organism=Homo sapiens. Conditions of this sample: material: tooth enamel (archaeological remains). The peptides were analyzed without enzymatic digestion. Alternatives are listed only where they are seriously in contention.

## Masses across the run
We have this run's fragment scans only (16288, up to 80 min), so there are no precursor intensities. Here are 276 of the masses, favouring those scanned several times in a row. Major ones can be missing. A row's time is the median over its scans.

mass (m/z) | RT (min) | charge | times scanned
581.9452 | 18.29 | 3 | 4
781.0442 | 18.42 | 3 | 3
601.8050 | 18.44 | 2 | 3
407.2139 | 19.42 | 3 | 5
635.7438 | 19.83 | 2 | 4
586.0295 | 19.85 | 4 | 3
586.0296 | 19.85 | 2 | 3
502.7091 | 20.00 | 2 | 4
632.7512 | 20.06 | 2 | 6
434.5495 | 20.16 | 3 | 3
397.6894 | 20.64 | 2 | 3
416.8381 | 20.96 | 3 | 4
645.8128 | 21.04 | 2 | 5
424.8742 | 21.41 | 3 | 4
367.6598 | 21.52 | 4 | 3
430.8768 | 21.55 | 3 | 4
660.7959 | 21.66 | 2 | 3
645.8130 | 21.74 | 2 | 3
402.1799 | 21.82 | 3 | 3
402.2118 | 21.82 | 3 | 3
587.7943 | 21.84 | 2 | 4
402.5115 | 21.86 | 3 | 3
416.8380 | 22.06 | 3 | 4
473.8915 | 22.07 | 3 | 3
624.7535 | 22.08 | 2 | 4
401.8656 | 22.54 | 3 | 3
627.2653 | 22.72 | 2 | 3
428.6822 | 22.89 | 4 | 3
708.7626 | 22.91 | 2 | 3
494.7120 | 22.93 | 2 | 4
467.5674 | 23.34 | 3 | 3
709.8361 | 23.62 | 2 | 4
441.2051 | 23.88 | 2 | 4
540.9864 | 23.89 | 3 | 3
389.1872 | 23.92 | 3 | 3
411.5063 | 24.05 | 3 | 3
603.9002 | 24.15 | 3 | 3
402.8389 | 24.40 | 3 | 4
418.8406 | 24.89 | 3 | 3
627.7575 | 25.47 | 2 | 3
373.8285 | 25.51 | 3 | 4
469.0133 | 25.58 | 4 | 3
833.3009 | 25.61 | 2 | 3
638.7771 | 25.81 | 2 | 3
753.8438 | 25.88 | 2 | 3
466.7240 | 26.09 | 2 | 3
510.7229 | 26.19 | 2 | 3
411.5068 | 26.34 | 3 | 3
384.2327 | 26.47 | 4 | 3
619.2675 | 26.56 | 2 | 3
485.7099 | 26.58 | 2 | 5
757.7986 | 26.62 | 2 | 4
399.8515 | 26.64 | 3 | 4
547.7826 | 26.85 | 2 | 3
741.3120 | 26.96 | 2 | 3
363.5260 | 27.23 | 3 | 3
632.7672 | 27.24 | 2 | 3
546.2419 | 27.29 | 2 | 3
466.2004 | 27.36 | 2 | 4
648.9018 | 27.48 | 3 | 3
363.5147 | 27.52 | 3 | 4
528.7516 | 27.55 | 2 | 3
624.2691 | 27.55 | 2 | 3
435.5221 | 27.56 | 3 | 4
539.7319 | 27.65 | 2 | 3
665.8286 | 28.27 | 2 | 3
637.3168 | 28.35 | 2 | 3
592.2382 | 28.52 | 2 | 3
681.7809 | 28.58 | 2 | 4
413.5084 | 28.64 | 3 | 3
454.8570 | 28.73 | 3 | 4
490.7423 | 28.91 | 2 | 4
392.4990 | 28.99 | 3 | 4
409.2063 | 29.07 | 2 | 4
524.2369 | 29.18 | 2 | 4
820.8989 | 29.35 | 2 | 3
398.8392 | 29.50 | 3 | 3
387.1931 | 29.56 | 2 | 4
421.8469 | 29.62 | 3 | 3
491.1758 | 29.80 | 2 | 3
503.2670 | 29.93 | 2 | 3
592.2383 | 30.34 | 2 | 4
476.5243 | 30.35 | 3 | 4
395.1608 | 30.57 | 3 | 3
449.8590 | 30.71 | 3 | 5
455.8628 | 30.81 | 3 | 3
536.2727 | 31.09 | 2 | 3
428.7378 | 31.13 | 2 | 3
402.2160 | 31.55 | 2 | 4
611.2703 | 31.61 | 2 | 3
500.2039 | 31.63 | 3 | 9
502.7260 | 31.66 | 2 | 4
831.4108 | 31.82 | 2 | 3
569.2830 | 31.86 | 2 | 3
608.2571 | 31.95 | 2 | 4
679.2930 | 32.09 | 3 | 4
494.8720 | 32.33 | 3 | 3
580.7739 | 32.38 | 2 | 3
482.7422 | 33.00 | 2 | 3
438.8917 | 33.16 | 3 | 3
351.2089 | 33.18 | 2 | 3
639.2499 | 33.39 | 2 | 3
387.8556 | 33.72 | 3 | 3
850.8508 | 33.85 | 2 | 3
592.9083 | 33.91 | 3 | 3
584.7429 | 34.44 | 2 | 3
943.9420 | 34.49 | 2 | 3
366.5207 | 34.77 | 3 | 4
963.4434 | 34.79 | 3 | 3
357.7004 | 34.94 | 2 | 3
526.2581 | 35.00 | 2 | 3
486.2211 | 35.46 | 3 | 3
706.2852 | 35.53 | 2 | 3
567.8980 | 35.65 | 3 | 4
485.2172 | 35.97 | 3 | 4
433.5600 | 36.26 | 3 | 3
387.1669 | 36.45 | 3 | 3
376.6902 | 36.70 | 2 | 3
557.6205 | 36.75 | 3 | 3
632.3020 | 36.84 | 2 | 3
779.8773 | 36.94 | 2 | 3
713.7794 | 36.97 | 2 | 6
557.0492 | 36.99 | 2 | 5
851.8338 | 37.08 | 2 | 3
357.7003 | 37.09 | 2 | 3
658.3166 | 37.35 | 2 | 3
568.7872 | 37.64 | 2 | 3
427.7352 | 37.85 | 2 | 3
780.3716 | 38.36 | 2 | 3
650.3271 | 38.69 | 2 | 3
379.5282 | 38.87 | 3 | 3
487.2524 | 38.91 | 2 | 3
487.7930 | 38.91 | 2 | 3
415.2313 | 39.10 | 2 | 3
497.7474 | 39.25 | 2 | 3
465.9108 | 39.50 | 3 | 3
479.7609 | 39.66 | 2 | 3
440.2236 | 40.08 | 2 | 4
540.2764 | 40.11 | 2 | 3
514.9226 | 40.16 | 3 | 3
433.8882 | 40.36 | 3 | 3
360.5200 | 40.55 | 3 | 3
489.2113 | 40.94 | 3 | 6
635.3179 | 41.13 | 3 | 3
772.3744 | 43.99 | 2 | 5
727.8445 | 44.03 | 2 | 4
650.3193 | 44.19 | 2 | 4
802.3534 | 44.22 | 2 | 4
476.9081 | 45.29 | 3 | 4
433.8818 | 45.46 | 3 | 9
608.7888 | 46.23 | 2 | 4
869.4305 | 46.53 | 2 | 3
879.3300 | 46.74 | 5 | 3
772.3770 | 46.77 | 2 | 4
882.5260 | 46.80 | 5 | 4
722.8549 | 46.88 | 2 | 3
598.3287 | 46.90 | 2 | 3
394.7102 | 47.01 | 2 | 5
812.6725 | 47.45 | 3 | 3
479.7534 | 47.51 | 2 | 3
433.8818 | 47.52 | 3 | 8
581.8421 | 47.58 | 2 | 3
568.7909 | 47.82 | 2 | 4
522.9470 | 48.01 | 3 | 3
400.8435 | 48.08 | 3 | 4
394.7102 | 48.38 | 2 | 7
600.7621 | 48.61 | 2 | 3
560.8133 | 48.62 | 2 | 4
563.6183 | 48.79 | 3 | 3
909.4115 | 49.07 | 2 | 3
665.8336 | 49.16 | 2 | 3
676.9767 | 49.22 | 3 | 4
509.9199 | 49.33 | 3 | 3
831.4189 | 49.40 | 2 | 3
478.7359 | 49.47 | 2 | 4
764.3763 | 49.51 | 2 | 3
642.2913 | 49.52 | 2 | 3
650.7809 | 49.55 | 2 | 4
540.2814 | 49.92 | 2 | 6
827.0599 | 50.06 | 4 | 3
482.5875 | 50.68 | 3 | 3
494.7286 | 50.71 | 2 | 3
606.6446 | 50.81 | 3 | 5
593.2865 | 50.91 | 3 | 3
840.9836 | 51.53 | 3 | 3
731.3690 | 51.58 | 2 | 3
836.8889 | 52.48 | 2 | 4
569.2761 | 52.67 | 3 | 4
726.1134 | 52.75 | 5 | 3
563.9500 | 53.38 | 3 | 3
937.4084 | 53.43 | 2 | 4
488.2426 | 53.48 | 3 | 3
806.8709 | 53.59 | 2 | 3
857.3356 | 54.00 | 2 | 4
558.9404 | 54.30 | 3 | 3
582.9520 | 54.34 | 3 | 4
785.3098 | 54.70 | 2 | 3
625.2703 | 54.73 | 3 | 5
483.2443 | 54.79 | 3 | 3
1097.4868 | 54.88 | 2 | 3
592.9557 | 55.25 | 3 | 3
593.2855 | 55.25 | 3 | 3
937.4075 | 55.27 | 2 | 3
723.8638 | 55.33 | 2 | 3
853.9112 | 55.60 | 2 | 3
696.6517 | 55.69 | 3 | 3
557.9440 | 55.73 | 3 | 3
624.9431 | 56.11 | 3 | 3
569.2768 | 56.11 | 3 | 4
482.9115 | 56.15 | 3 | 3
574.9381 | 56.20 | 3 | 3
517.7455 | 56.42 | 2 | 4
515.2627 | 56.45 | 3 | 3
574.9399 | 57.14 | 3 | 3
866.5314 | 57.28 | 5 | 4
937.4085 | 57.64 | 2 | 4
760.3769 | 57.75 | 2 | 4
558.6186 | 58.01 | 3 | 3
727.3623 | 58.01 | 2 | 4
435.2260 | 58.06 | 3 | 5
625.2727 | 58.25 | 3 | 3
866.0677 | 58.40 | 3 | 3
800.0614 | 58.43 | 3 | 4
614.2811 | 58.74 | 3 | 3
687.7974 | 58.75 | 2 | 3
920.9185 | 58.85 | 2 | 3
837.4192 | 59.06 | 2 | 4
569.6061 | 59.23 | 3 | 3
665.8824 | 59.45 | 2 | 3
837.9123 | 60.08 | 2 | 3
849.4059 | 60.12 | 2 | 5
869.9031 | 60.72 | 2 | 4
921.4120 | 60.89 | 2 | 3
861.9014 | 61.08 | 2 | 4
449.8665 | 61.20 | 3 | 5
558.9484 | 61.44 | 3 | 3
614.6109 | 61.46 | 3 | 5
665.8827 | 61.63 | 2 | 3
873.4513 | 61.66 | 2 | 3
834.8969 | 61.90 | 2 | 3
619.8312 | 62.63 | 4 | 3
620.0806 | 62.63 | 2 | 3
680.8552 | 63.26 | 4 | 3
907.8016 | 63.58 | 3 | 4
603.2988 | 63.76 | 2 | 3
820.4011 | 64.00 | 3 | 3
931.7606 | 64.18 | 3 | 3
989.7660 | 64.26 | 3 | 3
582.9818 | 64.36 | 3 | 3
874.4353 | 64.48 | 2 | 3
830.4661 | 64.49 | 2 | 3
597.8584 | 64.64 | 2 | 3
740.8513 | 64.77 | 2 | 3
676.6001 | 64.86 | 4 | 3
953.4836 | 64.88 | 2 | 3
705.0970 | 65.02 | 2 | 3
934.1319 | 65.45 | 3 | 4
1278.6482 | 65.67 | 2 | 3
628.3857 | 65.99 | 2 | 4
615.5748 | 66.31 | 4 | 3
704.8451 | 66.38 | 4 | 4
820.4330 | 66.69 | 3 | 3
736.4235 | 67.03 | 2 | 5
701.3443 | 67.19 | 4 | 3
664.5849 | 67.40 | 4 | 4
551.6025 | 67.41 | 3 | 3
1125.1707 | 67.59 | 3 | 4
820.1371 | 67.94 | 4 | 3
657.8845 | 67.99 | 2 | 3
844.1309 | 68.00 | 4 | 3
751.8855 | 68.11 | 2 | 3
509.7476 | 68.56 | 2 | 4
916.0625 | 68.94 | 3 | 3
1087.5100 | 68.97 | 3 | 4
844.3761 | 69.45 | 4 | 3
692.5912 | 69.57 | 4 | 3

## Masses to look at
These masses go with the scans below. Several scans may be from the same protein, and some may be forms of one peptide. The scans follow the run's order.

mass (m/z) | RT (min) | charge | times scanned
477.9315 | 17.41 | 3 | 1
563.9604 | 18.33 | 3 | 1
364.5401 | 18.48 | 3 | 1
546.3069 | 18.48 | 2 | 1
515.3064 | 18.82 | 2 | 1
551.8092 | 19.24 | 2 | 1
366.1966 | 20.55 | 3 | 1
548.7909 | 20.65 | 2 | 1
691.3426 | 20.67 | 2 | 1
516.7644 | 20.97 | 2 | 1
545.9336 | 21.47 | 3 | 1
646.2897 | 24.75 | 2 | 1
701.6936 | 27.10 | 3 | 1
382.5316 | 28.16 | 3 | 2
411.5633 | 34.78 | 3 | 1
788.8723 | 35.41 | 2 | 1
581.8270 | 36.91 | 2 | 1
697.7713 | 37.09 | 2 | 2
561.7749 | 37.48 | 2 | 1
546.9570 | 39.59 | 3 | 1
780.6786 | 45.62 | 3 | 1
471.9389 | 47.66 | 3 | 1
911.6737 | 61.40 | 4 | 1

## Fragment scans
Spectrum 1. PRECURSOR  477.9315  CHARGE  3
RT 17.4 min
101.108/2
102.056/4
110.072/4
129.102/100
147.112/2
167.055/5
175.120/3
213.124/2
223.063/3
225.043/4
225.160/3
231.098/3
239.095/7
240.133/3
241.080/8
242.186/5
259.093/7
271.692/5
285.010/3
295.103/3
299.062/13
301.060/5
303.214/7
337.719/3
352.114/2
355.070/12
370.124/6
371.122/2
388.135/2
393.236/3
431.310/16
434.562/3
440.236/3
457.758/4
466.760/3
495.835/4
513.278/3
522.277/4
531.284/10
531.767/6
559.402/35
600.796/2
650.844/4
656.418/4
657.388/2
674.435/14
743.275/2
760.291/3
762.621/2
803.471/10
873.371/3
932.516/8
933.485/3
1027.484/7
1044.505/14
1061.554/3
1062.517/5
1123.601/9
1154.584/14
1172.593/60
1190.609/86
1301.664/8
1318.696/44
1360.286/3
Explained peaks: 147.112 y1; 303.214 y2; 431.310 y3; 559.402 y4; 674.435 y5; 337.719 y5++; 803.471 y6; 932.516 y7; 466.760 y7++; 1061.554 y8; 531.284 y8++; 1190.609 y9; 1318.696 y10; 440.236 y10+++; 242.186 b2; 873.371 b7; 129.102 y1-H2O; 271.692 y4-NH3++; 656.418 y5-H2O; 393.236 y6-H2O++; 457.758 y7-H2O++; 522.277 y8-H2O++; 1172.593 y9-H2O; 1301.664 y10-NH3; 650.844 y10-H2O++; 225.160 b2-NH3; 231.098 internal EE-CO; 241.080 internal EE-H2O; 259.093 internal EE; 370.124 internal EEE-H2O; 388.135 internal EEE; 101.108 imm. K; 102.056 imm. E
Proposed peptide: LKEEEEDKKRK, probability 99%

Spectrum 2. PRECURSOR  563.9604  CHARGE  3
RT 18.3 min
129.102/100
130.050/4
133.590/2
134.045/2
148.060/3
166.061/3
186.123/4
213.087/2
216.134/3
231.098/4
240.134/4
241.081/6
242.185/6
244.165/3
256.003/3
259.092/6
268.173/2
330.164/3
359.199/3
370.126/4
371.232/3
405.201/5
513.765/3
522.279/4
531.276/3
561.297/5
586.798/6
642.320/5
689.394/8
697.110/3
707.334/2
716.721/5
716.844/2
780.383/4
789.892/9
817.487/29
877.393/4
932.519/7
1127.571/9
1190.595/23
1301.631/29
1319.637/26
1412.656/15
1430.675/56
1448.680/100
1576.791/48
Against scan 1, the neutral mass is about 258.09 Da heavier. Recurring here: that scan's b2. Shifted by that mass: scan 1's y1 to 405.201 (y3 here), y2 to 561.297 (y4 here), y3 to 689.394 (y5 here), y4 to 817.487 (y6 here), y5 to 932.519 (y7 here).
Explained peaks: 148.060 y1; 405.201 y3; 561.297 y4; 689.394 y5; 817.487 y6; 932.519 y7; 531.276 y8++; 1190.595 y9; 1319.637 y10; 1448.680 y11; 1576.791 y12; 242.185 b2; 371.232 b3; 130.050 y1-H2O; 259.092 y2-H2O; 522.279 y8-H2O++; 586.798 y9-H2O++; 1301.631 y10-H2O; 1430.675 y11-H2O; 780.383 y12-NH3++
Proposed peptide: LKEEEEDKKRKEE, probability 99%

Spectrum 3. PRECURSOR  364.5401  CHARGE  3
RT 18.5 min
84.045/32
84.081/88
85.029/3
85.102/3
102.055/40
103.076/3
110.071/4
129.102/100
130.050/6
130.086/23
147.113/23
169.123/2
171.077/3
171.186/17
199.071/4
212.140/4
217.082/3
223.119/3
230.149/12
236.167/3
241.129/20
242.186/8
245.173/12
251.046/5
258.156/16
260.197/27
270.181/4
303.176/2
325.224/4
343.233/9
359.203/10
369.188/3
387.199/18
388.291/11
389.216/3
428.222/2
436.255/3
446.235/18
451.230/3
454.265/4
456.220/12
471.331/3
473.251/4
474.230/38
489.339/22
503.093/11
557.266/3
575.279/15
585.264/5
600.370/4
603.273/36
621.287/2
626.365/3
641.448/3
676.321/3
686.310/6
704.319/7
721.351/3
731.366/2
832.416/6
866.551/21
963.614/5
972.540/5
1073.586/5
Explained peaks: 147.113 y1; 260.197 y2; 388.291 y3; 489.339 y4; 245.173 y4++; 258.156 b2; 387.199 b3; 474.230 b4; 603.273 b5; 704.319 b6; 832.416 b7; 473.251 b8++; 129.102 y1-H2O; 130.086 y1-NH3; 242.186 y2-H2O; 471.331 y4-H2O; 236.167 y4-H2O++; 600.370 y5-H2O; 972.540 y8-H2O; 241.129 b2-NH3; 369.188 b3-H2O; 456.220 b4-H2O; 585.264 b5-H2O; 686.310 b6-H2O; 359.203 a3; 446.235 a4; 575.279 a5; 676.321 a6; 199.071 internal ES-H2O; 212.140 internal TK-H2O; 217.082 internal ES; 230.149 internal TK; 325.224 internal TKL-H2O; 343.233 internal TKL; 84.045 imm. E-H2O; 84.081 imm. K-NH3; 102.055 imm. E
Proposed peptide: TRESETKLK, probability 99%

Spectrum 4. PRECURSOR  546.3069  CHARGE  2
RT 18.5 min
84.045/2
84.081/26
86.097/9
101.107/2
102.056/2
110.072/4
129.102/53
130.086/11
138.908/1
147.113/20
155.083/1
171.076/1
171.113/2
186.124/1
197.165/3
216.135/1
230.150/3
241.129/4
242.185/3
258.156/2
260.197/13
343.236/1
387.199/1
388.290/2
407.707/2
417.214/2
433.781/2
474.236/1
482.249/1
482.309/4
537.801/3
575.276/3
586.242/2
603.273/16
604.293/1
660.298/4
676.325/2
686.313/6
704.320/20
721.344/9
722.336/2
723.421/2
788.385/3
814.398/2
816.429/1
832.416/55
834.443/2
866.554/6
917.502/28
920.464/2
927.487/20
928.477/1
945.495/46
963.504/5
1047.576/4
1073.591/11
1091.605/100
The same neutral mass as scan 3, in a different charge state and at about the same time. Shared peaks include scan 3's b2, b3, b5, b6, b7, y1, y2 and y3.
Explained peaks: 147.113 y1; 260.197 y2; 388.290 y3; 258.156 b2; 387.199 b3; 603.273 b5; 704.320 b6; 832.416 b7; 945.495 b8; 129.102 y1-H2O; 130.086 y1-NH3; 242.185 y2-H2O; 241.129 b2-NH3; 586.242 b5-NH3; 686.313 b6-H2O; 814.398 b7-H2O; 407.707 b7-H2O++; 927.487 b8-H2O; 928.477 b8-NH3; 575.276 a5; 676.325 a6; 917.502 a8; 1091.605 precursor; 230.150 internal TK; 343.236 internal TKL; 84.045 imm. E-H2O; 84.081 imm. K-NH3; 86.097 imm. L/I; 101.107 imm. K; 102.056 imm. E
Proposed peptide: TRESETKLK, probability 99%

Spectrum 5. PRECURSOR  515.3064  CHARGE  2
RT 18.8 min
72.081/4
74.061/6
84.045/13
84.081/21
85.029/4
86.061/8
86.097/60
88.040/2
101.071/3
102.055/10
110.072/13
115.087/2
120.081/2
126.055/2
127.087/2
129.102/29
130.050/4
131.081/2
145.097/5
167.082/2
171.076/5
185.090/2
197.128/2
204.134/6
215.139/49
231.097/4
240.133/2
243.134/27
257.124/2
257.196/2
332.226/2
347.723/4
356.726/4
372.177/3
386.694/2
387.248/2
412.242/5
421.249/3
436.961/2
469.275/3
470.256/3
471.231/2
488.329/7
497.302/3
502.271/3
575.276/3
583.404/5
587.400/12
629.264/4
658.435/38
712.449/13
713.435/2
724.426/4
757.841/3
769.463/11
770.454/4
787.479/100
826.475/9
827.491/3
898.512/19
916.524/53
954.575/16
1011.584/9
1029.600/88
Explained peaks: 204.134 y2; 332.226 y3; 488.329 y4; 587.400 y5; 658.435 y6; 787.479 y7; 916.524 y8; 243.134 b2; 372.177 b3; 826.475 b7; 954.575 b8; 769.463 y7-H2O; 770.454 y7-NH3; 898.512 y8-H2O; 469.275 b8-NH3++; 215.139 a2; 1029.600 precursor; 257.196 internal KK; 72.081 imm. V; 84.045 imm. E-H2O; 84.081 imm. K-NH3; 86.097 imm. L/I; 102.055 imm. E
Proposed peptide: LEEAVRKKG, probability 99%

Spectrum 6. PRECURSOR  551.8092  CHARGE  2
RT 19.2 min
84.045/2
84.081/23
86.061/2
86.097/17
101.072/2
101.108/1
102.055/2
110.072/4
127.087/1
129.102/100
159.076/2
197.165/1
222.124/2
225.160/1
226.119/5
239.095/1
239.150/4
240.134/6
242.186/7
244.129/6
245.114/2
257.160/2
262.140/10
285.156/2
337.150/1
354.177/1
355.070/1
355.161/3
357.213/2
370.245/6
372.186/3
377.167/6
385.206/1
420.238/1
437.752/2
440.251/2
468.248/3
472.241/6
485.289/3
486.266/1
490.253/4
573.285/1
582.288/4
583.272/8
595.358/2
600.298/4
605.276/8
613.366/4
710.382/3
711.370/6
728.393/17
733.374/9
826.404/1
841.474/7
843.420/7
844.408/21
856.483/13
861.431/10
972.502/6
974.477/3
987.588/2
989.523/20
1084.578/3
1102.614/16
Explained peaks: 262.140 y2; 377.167 y3; 490.253 y4; 605.276 y5; 733.374 y6; 861.431 y7; 989.523 y8; 242.186 b2; 370.245 b3; 613.366 b5; 841.474 b7; 485.289 b8++; 244.129 y2-H2O; 245.114 y2-NH3; 472.241 y4-H2O; 843.420 y7-H2O; 844.408 y7-NH3; 972.502 y8-NH3; 486.266 y8-H2O++; 225.160 b2-NH3; 595.358 b5-H2O; 1102.614 precursor; 357.213 internal KDI; 372.186 internal QKD; 84.045 imm. Q-NH3; 84.081 imm. K-NH3; 86.097 imm. L/I; 101.072 imm. Q; 101.108 imm. K
Proposed peptide: IKQKDIDKD, probability 99%

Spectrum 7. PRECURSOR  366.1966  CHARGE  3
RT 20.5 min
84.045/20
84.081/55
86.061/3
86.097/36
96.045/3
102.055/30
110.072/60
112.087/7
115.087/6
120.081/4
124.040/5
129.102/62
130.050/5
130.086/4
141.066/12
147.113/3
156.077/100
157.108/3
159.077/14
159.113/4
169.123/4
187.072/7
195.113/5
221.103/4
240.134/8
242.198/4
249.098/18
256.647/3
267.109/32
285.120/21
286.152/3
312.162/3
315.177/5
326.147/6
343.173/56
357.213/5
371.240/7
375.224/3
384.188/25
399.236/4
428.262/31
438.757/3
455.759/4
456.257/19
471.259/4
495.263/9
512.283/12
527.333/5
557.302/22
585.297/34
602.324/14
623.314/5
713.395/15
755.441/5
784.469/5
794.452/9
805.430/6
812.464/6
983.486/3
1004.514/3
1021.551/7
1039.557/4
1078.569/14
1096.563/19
Explained peaks: 156.077 y1; 285.120 y2; 384.188 y3; 512.283 y4; 256.647 y4++; 455.759 y7++; 1039.557 y8; 187.072 b2; 343.173 b3; 456.257 b4; 585.297 b5; 713.395 b6; 812.464 b7; 471.259 b8++; 267.109 y2-H2O; 623.314 y5-H2O; 312.162 y5-H2O++; 1021.551 y8-H2O; 326.147 b3-NH3; 794.452 b7-H2O; 159.077 a2; 315.177 a3; 428.262 a4; 557.302 a5; 784.469 a7; 286.152 internal ER; 357.213 internal EKV; 399.236 internal ERI; 527.333 internal RIEK; 84.045 imm. E-H2O; 84.081 imm. K-NH3; 86.097 imm. L/I; 102.055 imm. E; 110.072 imm. H; 112.087 imm. R-NH3
Proposed peptide: GERIEKVEH, probability 99%

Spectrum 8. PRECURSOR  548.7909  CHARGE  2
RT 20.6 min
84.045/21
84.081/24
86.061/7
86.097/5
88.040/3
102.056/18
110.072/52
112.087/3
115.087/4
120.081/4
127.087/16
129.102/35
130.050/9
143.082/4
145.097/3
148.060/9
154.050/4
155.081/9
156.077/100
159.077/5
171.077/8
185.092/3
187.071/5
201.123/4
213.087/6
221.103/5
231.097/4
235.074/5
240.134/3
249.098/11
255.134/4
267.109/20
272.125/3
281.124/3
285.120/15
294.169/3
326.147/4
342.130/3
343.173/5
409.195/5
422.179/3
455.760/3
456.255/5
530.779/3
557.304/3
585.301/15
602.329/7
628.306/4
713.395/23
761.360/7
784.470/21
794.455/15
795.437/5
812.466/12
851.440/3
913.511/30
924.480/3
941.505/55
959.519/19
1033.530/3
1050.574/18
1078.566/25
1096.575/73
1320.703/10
The same neutral mass as scan 7, in a different charge state and at about the same time. Recurring here: that scan's b3, b4, b5, b6, b7, y1, y2 and y7++.
Explained peaks: 156.077 y1; 285.120 y2; 455.760 y7++; 187.071 b2; 343.173 b3; 456.255 b4; 585.301 b5; 713.395 b6; 812.466 b7; 941.505 b8; 267.109 y2-H2O; 326.147 b3-NH3; 794.455 b7-H2O; 795.437 b7-NH3; 924.480 b8-NH3; 159.077 a2; 557.304 a5; 784.470 a7; 913.511 a8; 1096.575 precursor; 84.045 imm. E-H2O; 84.081 imm. K-NH3; 86.097 imm. L/I; 102.056 imm. E; 110.072 imm. H; 112.087 imm. R-NH3
Proposed peptide: GERIEKVEH, probability 99%

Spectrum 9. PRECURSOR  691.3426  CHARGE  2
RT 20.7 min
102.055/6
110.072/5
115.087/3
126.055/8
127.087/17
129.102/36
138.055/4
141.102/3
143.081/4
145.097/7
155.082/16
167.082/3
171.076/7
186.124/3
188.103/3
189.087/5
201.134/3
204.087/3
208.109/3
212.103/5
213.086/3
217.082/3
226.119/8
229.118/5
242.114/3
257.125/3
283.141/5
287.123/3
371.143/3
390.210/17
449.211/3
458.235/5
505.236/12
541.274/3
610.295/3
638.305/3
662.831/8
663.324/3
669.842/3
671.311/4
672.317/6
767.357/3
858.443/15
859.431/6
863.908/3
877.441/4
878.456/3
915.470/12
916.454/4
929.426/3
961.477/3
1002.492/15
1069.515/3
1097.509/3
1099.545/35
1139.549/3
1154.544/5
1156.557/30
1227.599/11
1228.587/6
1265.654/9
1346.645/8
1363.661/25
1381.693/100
Explained peaks: 390.210 y4; 505.236 y5; 858.443 y9; 915.470 y10; 458.235 y10++; 1002.492 y11; 1099.545 y12; 1156.557 y13; 1227.599 y14; 662.831 y15++; 155.082 b2; 226.119 b3; 283.141 b4; 877.441 b11; 541.274 y12-H2O++; 1139.549 y13-NH3; 208.109 b3-H2O; 449.211 b6-H2O; 859.431 b11-H2O; 127.087 a2; 186.124 internal GK; 242.114 internal GPS
Proposed peptide: GPAGPSGPAGKDGRTG, probability 99%

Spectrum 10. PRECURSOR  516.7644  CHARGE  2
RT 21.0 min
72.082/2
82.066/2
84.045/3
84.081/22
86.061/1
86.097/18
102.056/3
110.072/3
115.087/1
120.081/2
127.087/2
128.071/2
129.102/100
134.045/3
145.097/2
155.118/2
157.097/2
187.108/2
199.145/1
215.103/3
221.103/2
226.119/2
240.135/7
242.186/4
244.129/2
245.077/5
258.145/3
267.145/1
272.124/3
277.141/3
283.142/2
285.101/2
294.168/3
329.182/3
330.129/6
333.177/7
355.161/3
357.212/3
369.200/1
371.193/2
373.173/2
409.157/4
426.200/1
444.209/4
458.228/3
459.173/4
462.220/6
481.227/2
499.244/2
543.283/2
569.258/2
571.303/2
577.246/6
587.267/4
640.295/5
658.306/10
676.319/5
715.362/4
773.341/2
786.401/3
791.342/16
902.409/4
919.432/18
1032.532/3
Explained peaks: 134.045 y1; 333.177 y3; 462.220 y4; 577.246 y5; 676.319 y6; 791.342 y7; 919.432 y8; 242.186 b2; 357.212 b3; 571.303 b5; 444.209 y4-H2O; 658.306 y6-H2O; 902.409 y8-NH3; 329.182 internal EKA; 330.129 internal DVD; 355.161 internal DEK-H2O; 373.173 internal DEK; 458.228 internal KDVD; 459.173 internal DVDE; 72.082 imm. V; 84.045 imm. E-H2O; 84.081 imm. K-NH3; 86.097 imm. L/I; 102.056 imm. E
Proposed peptide: IKDVDEKAD, probability 98%

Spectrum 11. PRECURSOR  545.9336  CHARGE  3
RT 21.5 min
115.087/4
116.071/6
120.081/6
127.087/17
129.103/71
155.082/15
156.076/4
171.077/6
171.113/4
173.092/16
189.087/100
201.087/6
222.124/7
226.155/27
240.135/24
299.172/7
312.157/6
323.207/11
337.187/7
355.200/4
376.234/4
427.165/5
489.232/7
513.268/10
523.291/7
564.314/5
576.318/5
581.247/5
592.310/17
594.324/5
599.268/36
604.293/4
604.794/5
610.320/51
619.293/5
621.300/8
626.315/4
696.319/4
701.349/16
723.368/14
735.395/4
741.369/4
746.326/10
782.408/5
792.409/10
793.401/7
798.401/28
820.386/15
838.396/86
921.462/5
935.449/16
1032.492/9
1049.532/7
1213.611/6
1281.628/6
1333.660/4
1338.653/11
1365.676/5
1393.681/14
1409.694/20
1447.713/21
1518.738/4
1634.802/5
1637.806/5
Explained peaks: -
Proposed peptide: unidentified

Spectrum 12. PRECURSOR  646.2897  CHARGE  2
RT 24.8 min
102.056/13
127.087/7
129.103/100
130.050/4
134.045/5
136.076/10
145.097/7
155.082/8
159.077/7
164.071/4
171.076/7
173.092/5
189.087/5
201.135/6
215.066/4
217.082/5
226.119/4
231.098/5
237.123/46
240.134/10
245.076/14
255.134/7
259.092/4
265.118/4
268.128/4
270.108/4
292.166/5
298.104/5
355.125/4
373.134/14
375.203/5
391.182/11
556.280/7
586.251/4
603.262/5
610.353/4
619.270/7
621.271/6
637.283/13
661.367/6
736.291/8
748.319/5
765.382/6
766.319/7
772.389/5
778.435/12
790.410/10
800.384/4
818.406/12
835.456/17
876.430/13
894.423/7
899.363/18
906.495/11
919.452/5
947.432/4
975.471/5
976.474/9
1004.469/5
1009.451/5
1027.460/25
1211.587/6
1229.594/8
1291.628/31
Explained peaks: 134.045 y1; 391.182 y3; 621.271 y5; 736.291 y6; 899.363 y7; 1027.460 y8; 265.118 b2; 556.280 b4; 245.076 y2-H2O; 603.262 y5-H2O; 1009.451 y8-H2O; 375.203 b3-H2O; 237.123 a2; 637.283 precursor-H2O++; 102.056 imm. E; 136.076 imm. Y
Proposed peptide: TYKYDTEKED, probability 99%

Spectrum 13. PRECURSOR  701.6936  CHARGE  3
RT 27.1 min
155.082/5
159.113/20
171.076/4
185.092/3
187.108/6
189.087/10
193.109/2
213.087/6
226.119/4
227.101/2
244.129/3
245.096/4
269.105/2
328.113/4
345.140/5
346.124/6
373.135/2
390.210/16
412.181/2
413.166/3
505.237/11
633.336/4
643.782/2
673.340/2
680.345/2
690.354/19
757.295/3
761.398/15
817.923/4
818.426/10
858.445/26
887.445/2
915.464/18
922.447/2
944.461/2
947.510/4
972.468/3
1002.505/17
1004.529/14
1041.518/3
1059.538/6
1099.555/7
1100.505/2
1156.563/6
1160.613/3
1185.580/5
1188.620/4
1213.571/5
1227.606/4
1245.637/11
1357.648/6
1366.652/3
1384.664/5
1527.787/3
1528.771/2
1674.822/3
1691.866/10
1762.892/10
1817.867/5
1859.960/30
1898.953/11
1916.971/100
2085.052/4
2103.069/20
Compared with scan 9, this peptide measures about 721.39 Da heavier. Recurring here: scan 9's y4, y5, y9, y10, y11, y12, y13 and y14. Moved by the same mass: that scan's b3 to 947.510 (b11 here), b4 to 1004.529 (b12 here).
Explained peaks: 390.210 y4; 505.237 y5; 633.336 y6; 690.354 y7; 761.398 y8; 858.445 y9; 915.464 y10; 1002.505 y11; 1099.555 y12; 1156.563 y13; 1227.606 y14; 817.923 y18++; 1691.866 y19; 1762.892 y20; 1859.960 y21; 1916.971 y22; 187.108 b2; 244.129 b3; 947.510 b11; 1004.529 b12; 1188.620 b14; 1245.637 b15; 1674.822 y19-NH3; 1898.953 y22-H2O; 226.119 b3-H2O; 159.113 a2; 1160.613 a14; 2103.069 precursor; 155.082 internal GP; 185.092 internal PS
Proposed peptide: SVGPAGPRGPAGPSGPAGKDGRTG, probability 99%

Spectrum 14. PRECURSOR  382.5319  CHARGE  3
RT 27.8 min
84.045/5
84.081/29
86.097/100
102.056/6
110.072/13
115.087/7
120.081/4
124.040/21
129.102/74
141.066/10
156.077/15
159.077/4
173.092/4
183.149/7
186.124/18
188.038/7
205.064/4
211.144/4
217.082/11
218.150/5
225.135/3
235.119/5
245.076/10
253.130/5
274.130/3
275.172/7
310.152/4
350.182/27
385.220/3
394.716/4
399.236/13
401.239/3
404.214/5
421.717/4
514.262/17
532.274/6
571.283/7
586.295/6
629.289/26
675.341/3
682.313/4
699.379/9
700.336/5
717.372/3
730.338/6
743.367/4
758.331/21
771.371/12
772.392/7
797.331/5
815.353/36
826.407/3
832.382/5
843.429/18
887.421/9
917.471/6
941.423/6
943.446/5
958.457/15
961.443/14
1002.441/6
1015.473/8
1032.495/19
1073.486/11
Explained peaks: 218.150 y2; 275.172 y3; 404.214 y4; 675.341 y6; 394.716 y7++; 917.471 y8; 1032.495 y9; 1015.473 y9-NH3; 385.220 internal LRD; 399.236 internal ELR; 514.262 internal DELR; 84.045 imm. E-H2O; 84.081 imm. K-NH3; 86.097 imm. L/I; 102.056 imm. E
Proposed peptide: LDELRDEGKA, probability 99%

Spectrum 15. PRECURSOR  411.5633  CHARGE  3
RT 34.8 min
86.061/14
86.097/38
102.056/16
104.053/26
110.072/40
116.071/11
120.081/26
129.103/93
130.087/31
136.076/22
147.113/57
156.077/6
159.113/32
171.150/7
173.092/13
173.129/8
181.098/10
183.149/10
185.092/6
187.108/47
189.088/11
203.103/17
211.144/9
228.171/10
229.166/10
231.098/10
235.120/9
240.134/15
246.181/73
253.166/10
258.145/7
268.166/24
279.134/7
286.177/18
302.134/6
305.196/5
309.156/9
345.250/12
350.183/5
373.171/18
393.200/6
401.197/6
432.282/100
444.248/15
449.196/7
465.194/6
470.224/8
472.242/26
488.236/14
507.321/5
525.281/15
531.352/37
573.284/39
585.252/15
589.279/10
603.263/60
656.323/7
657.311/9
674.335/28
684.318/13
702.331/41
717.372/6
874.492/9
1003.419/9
Explained peaks: 147.113 y1; 246.181 y2; 345.250 y3; 173.129 y3++; 432.282 y4; 531.352 y5; 874.492 y8; 231.098 b2; 488.236 b4; 603.263 b5; 302.134 b5++; 702.331 b6; 129.103 y1-H2O; 130.087 y1-NH3; 228.171 y2-H2O; 470.224 b4-H2O; 585.252 b5-H2O; 684.318 b6-H2O; 203.103 a2; 674.335 a6; 159.113 internal VS-CO; 187.108 internal VS; 240.134 internal EK-H2O; 258.145 internal EK; 268.166 internal VVS-H2O; 286.177 internal VVS; 373.171 internal KED; 472.242 internal KEDV; 102.056 imm. E
Proposed peptide: TEKEDVVSVVK, probability 99%

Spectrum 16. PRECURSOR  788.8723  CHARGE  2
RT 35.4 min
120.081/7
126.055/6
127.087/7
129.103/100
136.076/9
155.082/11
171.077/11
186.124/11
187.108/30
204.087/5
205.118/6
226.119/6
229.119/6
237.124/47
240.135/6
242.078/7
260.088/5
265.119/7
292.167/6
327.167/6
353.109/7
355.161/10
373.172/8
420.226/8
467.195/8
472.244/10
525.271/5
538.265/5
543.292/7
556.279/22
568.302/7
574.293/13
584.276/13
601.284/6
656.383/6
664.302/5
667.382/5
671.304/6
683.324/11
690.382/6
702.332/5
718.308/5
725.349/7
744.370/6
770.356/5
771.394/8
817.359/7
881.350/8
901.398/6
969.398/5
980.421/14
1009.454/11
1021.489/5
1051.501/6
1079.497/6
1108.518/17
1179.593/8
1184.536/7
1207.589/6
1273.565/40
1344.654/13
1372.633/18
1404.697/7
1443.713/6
Compared with scan 12, the neutral mass is about 285.17 Da heavier. Recurring here: scan 12's b2 and b4. Moved by the same mass: that scan's y7 to 1184.536 (y10 here).
Explained peaks: 205.118 y2; 1184.536 y10; 265.119 b2; 556.279 b4; 671.304 b5; 901.398 b7; 1273.565 b10; 1372.633 b11; 187.108 y2-H2O; 538.265 b4-H2O; 237.124 a2; 355.161 internal KED-H2O; 373.172 internal KED; 472.244 internal KEDV; 136.076 imm. Y
Proposed peptide: TYKYDTEKEDVVS, probability 99%

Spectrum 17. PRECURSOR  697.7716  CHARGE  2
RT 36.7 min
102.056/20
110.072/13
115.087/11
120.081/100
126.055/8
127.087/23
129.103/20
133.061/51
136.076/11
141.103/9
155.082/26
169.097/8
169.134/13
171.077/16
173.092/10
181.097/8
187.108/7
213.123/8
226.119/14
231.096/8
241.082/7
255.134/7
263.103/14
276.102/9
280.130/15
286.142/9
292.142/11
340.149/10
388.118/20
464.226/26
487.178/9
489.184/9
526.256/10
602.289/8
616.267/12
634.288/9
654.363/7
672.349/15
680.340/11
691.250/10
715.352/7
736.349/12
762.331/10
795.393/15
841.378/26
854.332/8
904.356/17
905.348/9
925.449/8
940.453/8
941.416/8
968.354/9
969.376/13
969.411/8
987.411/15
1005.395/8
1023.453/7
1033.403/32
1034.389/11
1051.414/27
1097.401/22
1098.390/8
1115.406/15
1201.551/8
Explained peaks: -
Proposed peptide: no confident match

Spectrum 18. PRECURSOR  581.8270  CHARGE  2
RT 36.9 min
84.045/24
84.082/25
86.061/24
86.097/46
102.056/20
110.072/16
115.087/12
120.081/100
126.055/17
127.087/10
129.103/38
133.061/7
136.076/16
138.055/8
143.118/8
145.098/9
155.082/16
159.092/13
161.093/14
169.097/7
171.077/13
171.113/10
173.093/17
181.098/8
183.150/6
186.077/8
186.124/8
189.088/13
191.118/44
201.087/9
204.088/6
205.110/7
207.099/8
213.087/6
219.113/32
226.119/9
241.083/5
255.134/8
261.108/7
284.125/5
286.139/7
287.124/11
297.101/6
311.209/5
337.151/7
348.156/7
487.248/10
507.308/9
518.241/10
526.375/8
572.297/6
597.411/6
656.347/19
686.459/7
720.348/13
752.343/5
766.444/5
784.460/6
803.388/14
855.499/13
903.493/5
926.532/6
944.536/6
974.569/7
Explained peaks: 161.093 y2; 686.459 y7; 944.536 y9; 219.113 b2; 348.156 b3; 903.493 b8; 926.532 y9-H2O; 191.118 a2; 84.045 imm. E-H2O; 84.082 imm. K-NH3; 86.097 imm. L/I; 102.056 imm. E; 120.081 imm. F
Proposed peptide: FAEEGKKLVAA, probability 95%

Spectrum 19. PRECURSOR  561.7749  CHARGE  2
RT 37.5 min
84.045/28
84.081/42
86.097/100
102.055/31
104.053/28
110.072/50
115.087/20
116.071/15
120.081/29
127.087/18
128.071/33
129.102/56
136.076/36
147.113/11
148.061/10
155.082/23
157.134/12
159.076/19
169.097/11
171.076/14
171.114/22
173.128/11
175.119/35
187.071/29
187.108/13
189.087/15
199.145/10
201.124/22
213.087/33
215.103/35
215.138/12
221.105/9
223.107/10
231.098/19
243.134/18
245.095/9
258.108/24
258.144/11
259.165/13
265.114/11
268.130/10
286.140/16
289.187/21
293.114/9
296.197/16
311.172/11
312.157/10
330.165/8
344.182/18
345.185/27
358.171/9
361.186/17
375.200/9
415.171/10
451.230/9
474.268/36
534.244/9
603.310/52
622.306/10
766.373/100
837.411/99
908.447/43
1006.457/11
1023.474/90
Explained peaks: 175.119 y1; 375.200 y3; 474.268 y4; 603.310 y5; 766.373 y6; 837.411 y7; 908.447 y8; 1023.474 y9; 215.103 b2; 286.140 b3; 358.171 y3-NH3; 1006.457 y9-NH3; 268.130 b3-H2O; 187.108 a2; 258.144 a3; 258.108 internal DAA; 84.045 imm. E-H2O; 102.055 imm. E; 136.076 imm. Y
Proposed peptide: VDAAYEVAER, probability 99%

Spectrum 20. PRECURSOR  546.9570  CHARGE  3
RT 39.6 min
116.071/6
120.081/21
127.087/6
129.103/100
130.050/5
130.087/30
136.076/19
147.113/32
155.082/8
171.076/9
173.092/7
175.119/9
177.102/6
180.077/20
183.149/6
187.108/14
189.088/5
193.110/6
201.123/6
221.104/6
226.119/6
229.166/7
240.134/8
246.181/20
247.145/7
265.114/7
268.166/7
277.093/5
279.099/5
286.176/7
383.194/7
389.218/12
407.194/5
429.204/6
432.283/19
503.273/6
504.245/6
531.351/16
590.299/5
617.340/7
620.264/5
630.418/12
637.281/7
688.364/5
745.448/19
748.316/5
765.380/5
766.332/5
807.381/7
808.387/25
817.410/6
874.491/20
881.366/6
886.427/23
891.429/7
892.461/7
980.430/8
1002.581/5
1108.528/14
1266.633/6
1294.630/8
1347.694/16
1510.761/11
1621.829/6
Compared with scan 15, this peptide measures about 406.18 Da heavier. Recurring here: scan 15's y1, y2, y4, y5 and y8. Moved by the same mass: scan 15's b2 to 637.281 (b5 here), b6 to 1108.528 (b9 here).
Explained peaks: 147.113 y1; 246.181 y2; 432.283 y4; 531.351 y5; 630.418 y6; 745.448 y7; 874.491 y8; 1002.581 y9; 1347.694 y12; 1510.761 y13; 407.194 b3; 637.281 b5; 765.380 b6; 383.194 b6++; 1108.528 b9; 1294.630 b11; 129.103 y1-H2O; 130.087 y1-NH3; 620.264 b5-NH3; 268.166 internal VVS-H2O; 286.176 internal VVS; 136.076 imm. Y
Proposed peptide: KYDTEKEDVVSVVK, probability 99%

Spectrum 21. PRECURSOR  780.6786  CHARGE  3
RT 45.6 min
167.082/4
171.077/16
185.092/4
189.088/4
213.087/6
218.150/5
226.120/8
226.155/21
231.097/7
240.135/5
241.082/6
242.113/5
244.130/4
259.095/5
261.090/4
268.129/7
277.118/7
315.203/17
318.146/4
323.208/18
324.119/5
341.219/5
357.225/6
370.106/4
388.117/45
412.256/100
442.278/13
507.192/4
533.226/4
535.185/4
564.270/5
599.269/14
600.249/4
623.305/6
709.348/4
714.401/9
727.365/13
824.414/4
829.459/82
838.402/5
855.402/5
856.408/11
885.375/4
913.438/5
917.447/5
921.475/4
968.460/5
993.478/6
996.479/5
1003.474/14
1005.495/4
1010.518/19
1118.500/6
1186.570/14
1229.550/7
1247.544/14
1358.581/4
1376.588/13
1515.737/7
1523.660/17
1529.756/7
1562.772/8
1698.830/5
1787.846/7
Explained peaks: -
Proposed peptide: no confident match

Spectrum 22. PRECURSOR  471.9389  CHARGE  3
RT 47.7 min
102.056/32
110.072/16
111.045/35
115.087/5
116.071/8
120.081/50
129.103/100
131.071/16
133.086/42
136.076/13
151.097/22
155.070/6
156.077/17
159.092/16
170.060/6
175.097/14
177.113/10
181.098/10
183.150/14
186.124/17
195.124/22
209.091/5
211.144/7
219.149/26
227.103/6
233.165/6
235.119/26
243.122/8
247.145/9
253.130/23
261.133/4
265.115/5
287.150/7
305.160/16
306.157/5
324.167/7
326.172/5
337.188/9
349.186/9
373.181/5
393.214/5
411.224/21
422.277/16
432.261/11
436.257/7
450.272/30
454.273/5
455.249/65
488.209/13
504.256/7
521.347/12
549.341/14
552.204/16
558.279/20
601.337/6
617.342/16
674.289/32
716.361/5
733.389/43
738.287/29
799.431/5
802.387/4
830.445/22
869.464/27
Explained peaks: 156.077 y1; 253.130 y2; 324.167 y3; 558.279 y5; 869.464 y8; 247.145 b2; 235.119 y2-H2O; 306.157 y3-H2O; 219.149 a2; 110.072 imm. H; 120.081 imm. F
Proposed peptide: VFLGKPTLPHAPH, probability 95%

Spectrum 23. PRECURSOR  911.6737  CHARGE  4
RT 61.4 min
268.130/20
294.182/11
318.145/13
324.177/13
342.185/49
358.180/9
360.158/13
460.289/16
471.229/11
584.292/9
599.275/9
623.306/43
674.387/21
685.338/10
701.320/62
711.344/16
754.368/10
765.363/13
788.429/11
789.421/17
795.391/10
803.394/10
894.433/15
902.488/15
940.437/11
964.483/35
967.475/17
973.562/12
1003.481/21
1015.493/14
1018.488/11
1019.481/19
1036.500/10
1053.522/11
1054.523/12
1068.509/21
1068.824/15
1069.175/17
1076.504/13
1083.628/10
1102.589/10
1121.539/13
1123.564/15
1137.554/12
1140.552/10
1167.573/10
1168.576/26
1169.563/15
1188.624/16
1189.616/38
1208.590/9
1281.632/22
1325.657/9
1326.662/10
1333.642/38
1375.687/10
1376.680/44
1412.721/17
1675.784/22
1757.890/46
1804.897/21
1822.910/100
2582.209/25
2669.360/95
Explained peaks: -
Proposed peptide: no peptide assigned

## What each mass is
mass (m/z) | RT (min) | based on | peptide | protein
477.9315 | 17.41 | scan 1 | LKEEEEDKKRK | CALR
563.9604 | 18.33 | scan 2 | LKEEEEDKKRKEE | CALR
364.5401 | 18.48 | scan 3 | TRESETKLK | CLU
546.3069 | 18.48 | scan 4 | TRESETKLK | CLU
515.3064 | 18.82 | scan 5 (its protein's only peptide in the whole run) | LEEAVRKKG | LSR (rests on one peptide)
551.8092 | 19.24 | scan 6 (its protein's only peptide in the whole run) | IKQKDIDKD | SPARC (rests on one peptide)
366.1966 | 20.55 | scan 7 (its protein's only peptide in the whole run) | GERIEKVEH | B2M (rests on one peptide)
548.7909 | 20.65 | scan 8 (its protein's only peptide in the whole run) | GERIEKVEH | B2M (rests on one peptide)
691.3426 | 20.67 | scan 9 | GPAGPSGPAGKDGRTG | COL1A2
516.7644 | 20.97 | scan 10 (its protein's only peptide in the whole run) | IKDVDEKAD | HTRA1 (rests on one peptide)
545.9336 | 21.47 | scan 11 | unassigned | -
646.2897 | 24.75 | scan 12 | TYKYDTEKED | MMP20
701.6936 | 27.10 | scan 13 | SVGPAGPRGPAGPSGPAGKDGRTG | COL1A2
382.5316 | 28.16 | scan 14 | LDELRDEGKA | ALB
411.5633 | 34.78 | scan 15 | TEKEDVVSVVK | MMP20
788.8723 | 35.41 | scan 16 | TYKYDTEKEDVVS | MMP20
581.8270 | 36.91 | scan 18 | FAEEGKKLVAA | ALB
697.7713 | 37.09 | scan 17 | unassigned | -
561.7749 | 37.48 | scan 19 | VDAAYEVAER | MMP20
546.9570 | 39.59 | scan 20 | KYDTEKEDVVSVVK | MMP20
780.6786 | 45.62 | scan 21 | unassigned | -
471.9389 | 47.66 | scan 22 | VFLGKPTLPHAPH | MMP20
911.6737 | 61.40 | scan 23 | unassigned | -

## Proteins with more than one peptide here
- Scans 1 and 2: 2 peptides of Calreticulin (CALR, P27797). These scans cover residues 367-379 of its 417 residues.
- Scans 9 and 13: 2 peptides of Collagen alpha-2(I) chain (COL1A2, P08123). These scans cover residues 1046-1069 of its 1366 residues.
- Scans 12, 15, 16, 19, 20 and 22: 6 peptides of Matrix metalloproteinase-20 (MMP20, O60882). These scans cover residues 275-287, 347-356 and 461-476 of its 483 residues.
- Scans 14 and 18: 2 peptides of Albumin (ALB, P02768). These scans cover residues 206-215 and 592-602 of its 609 residues.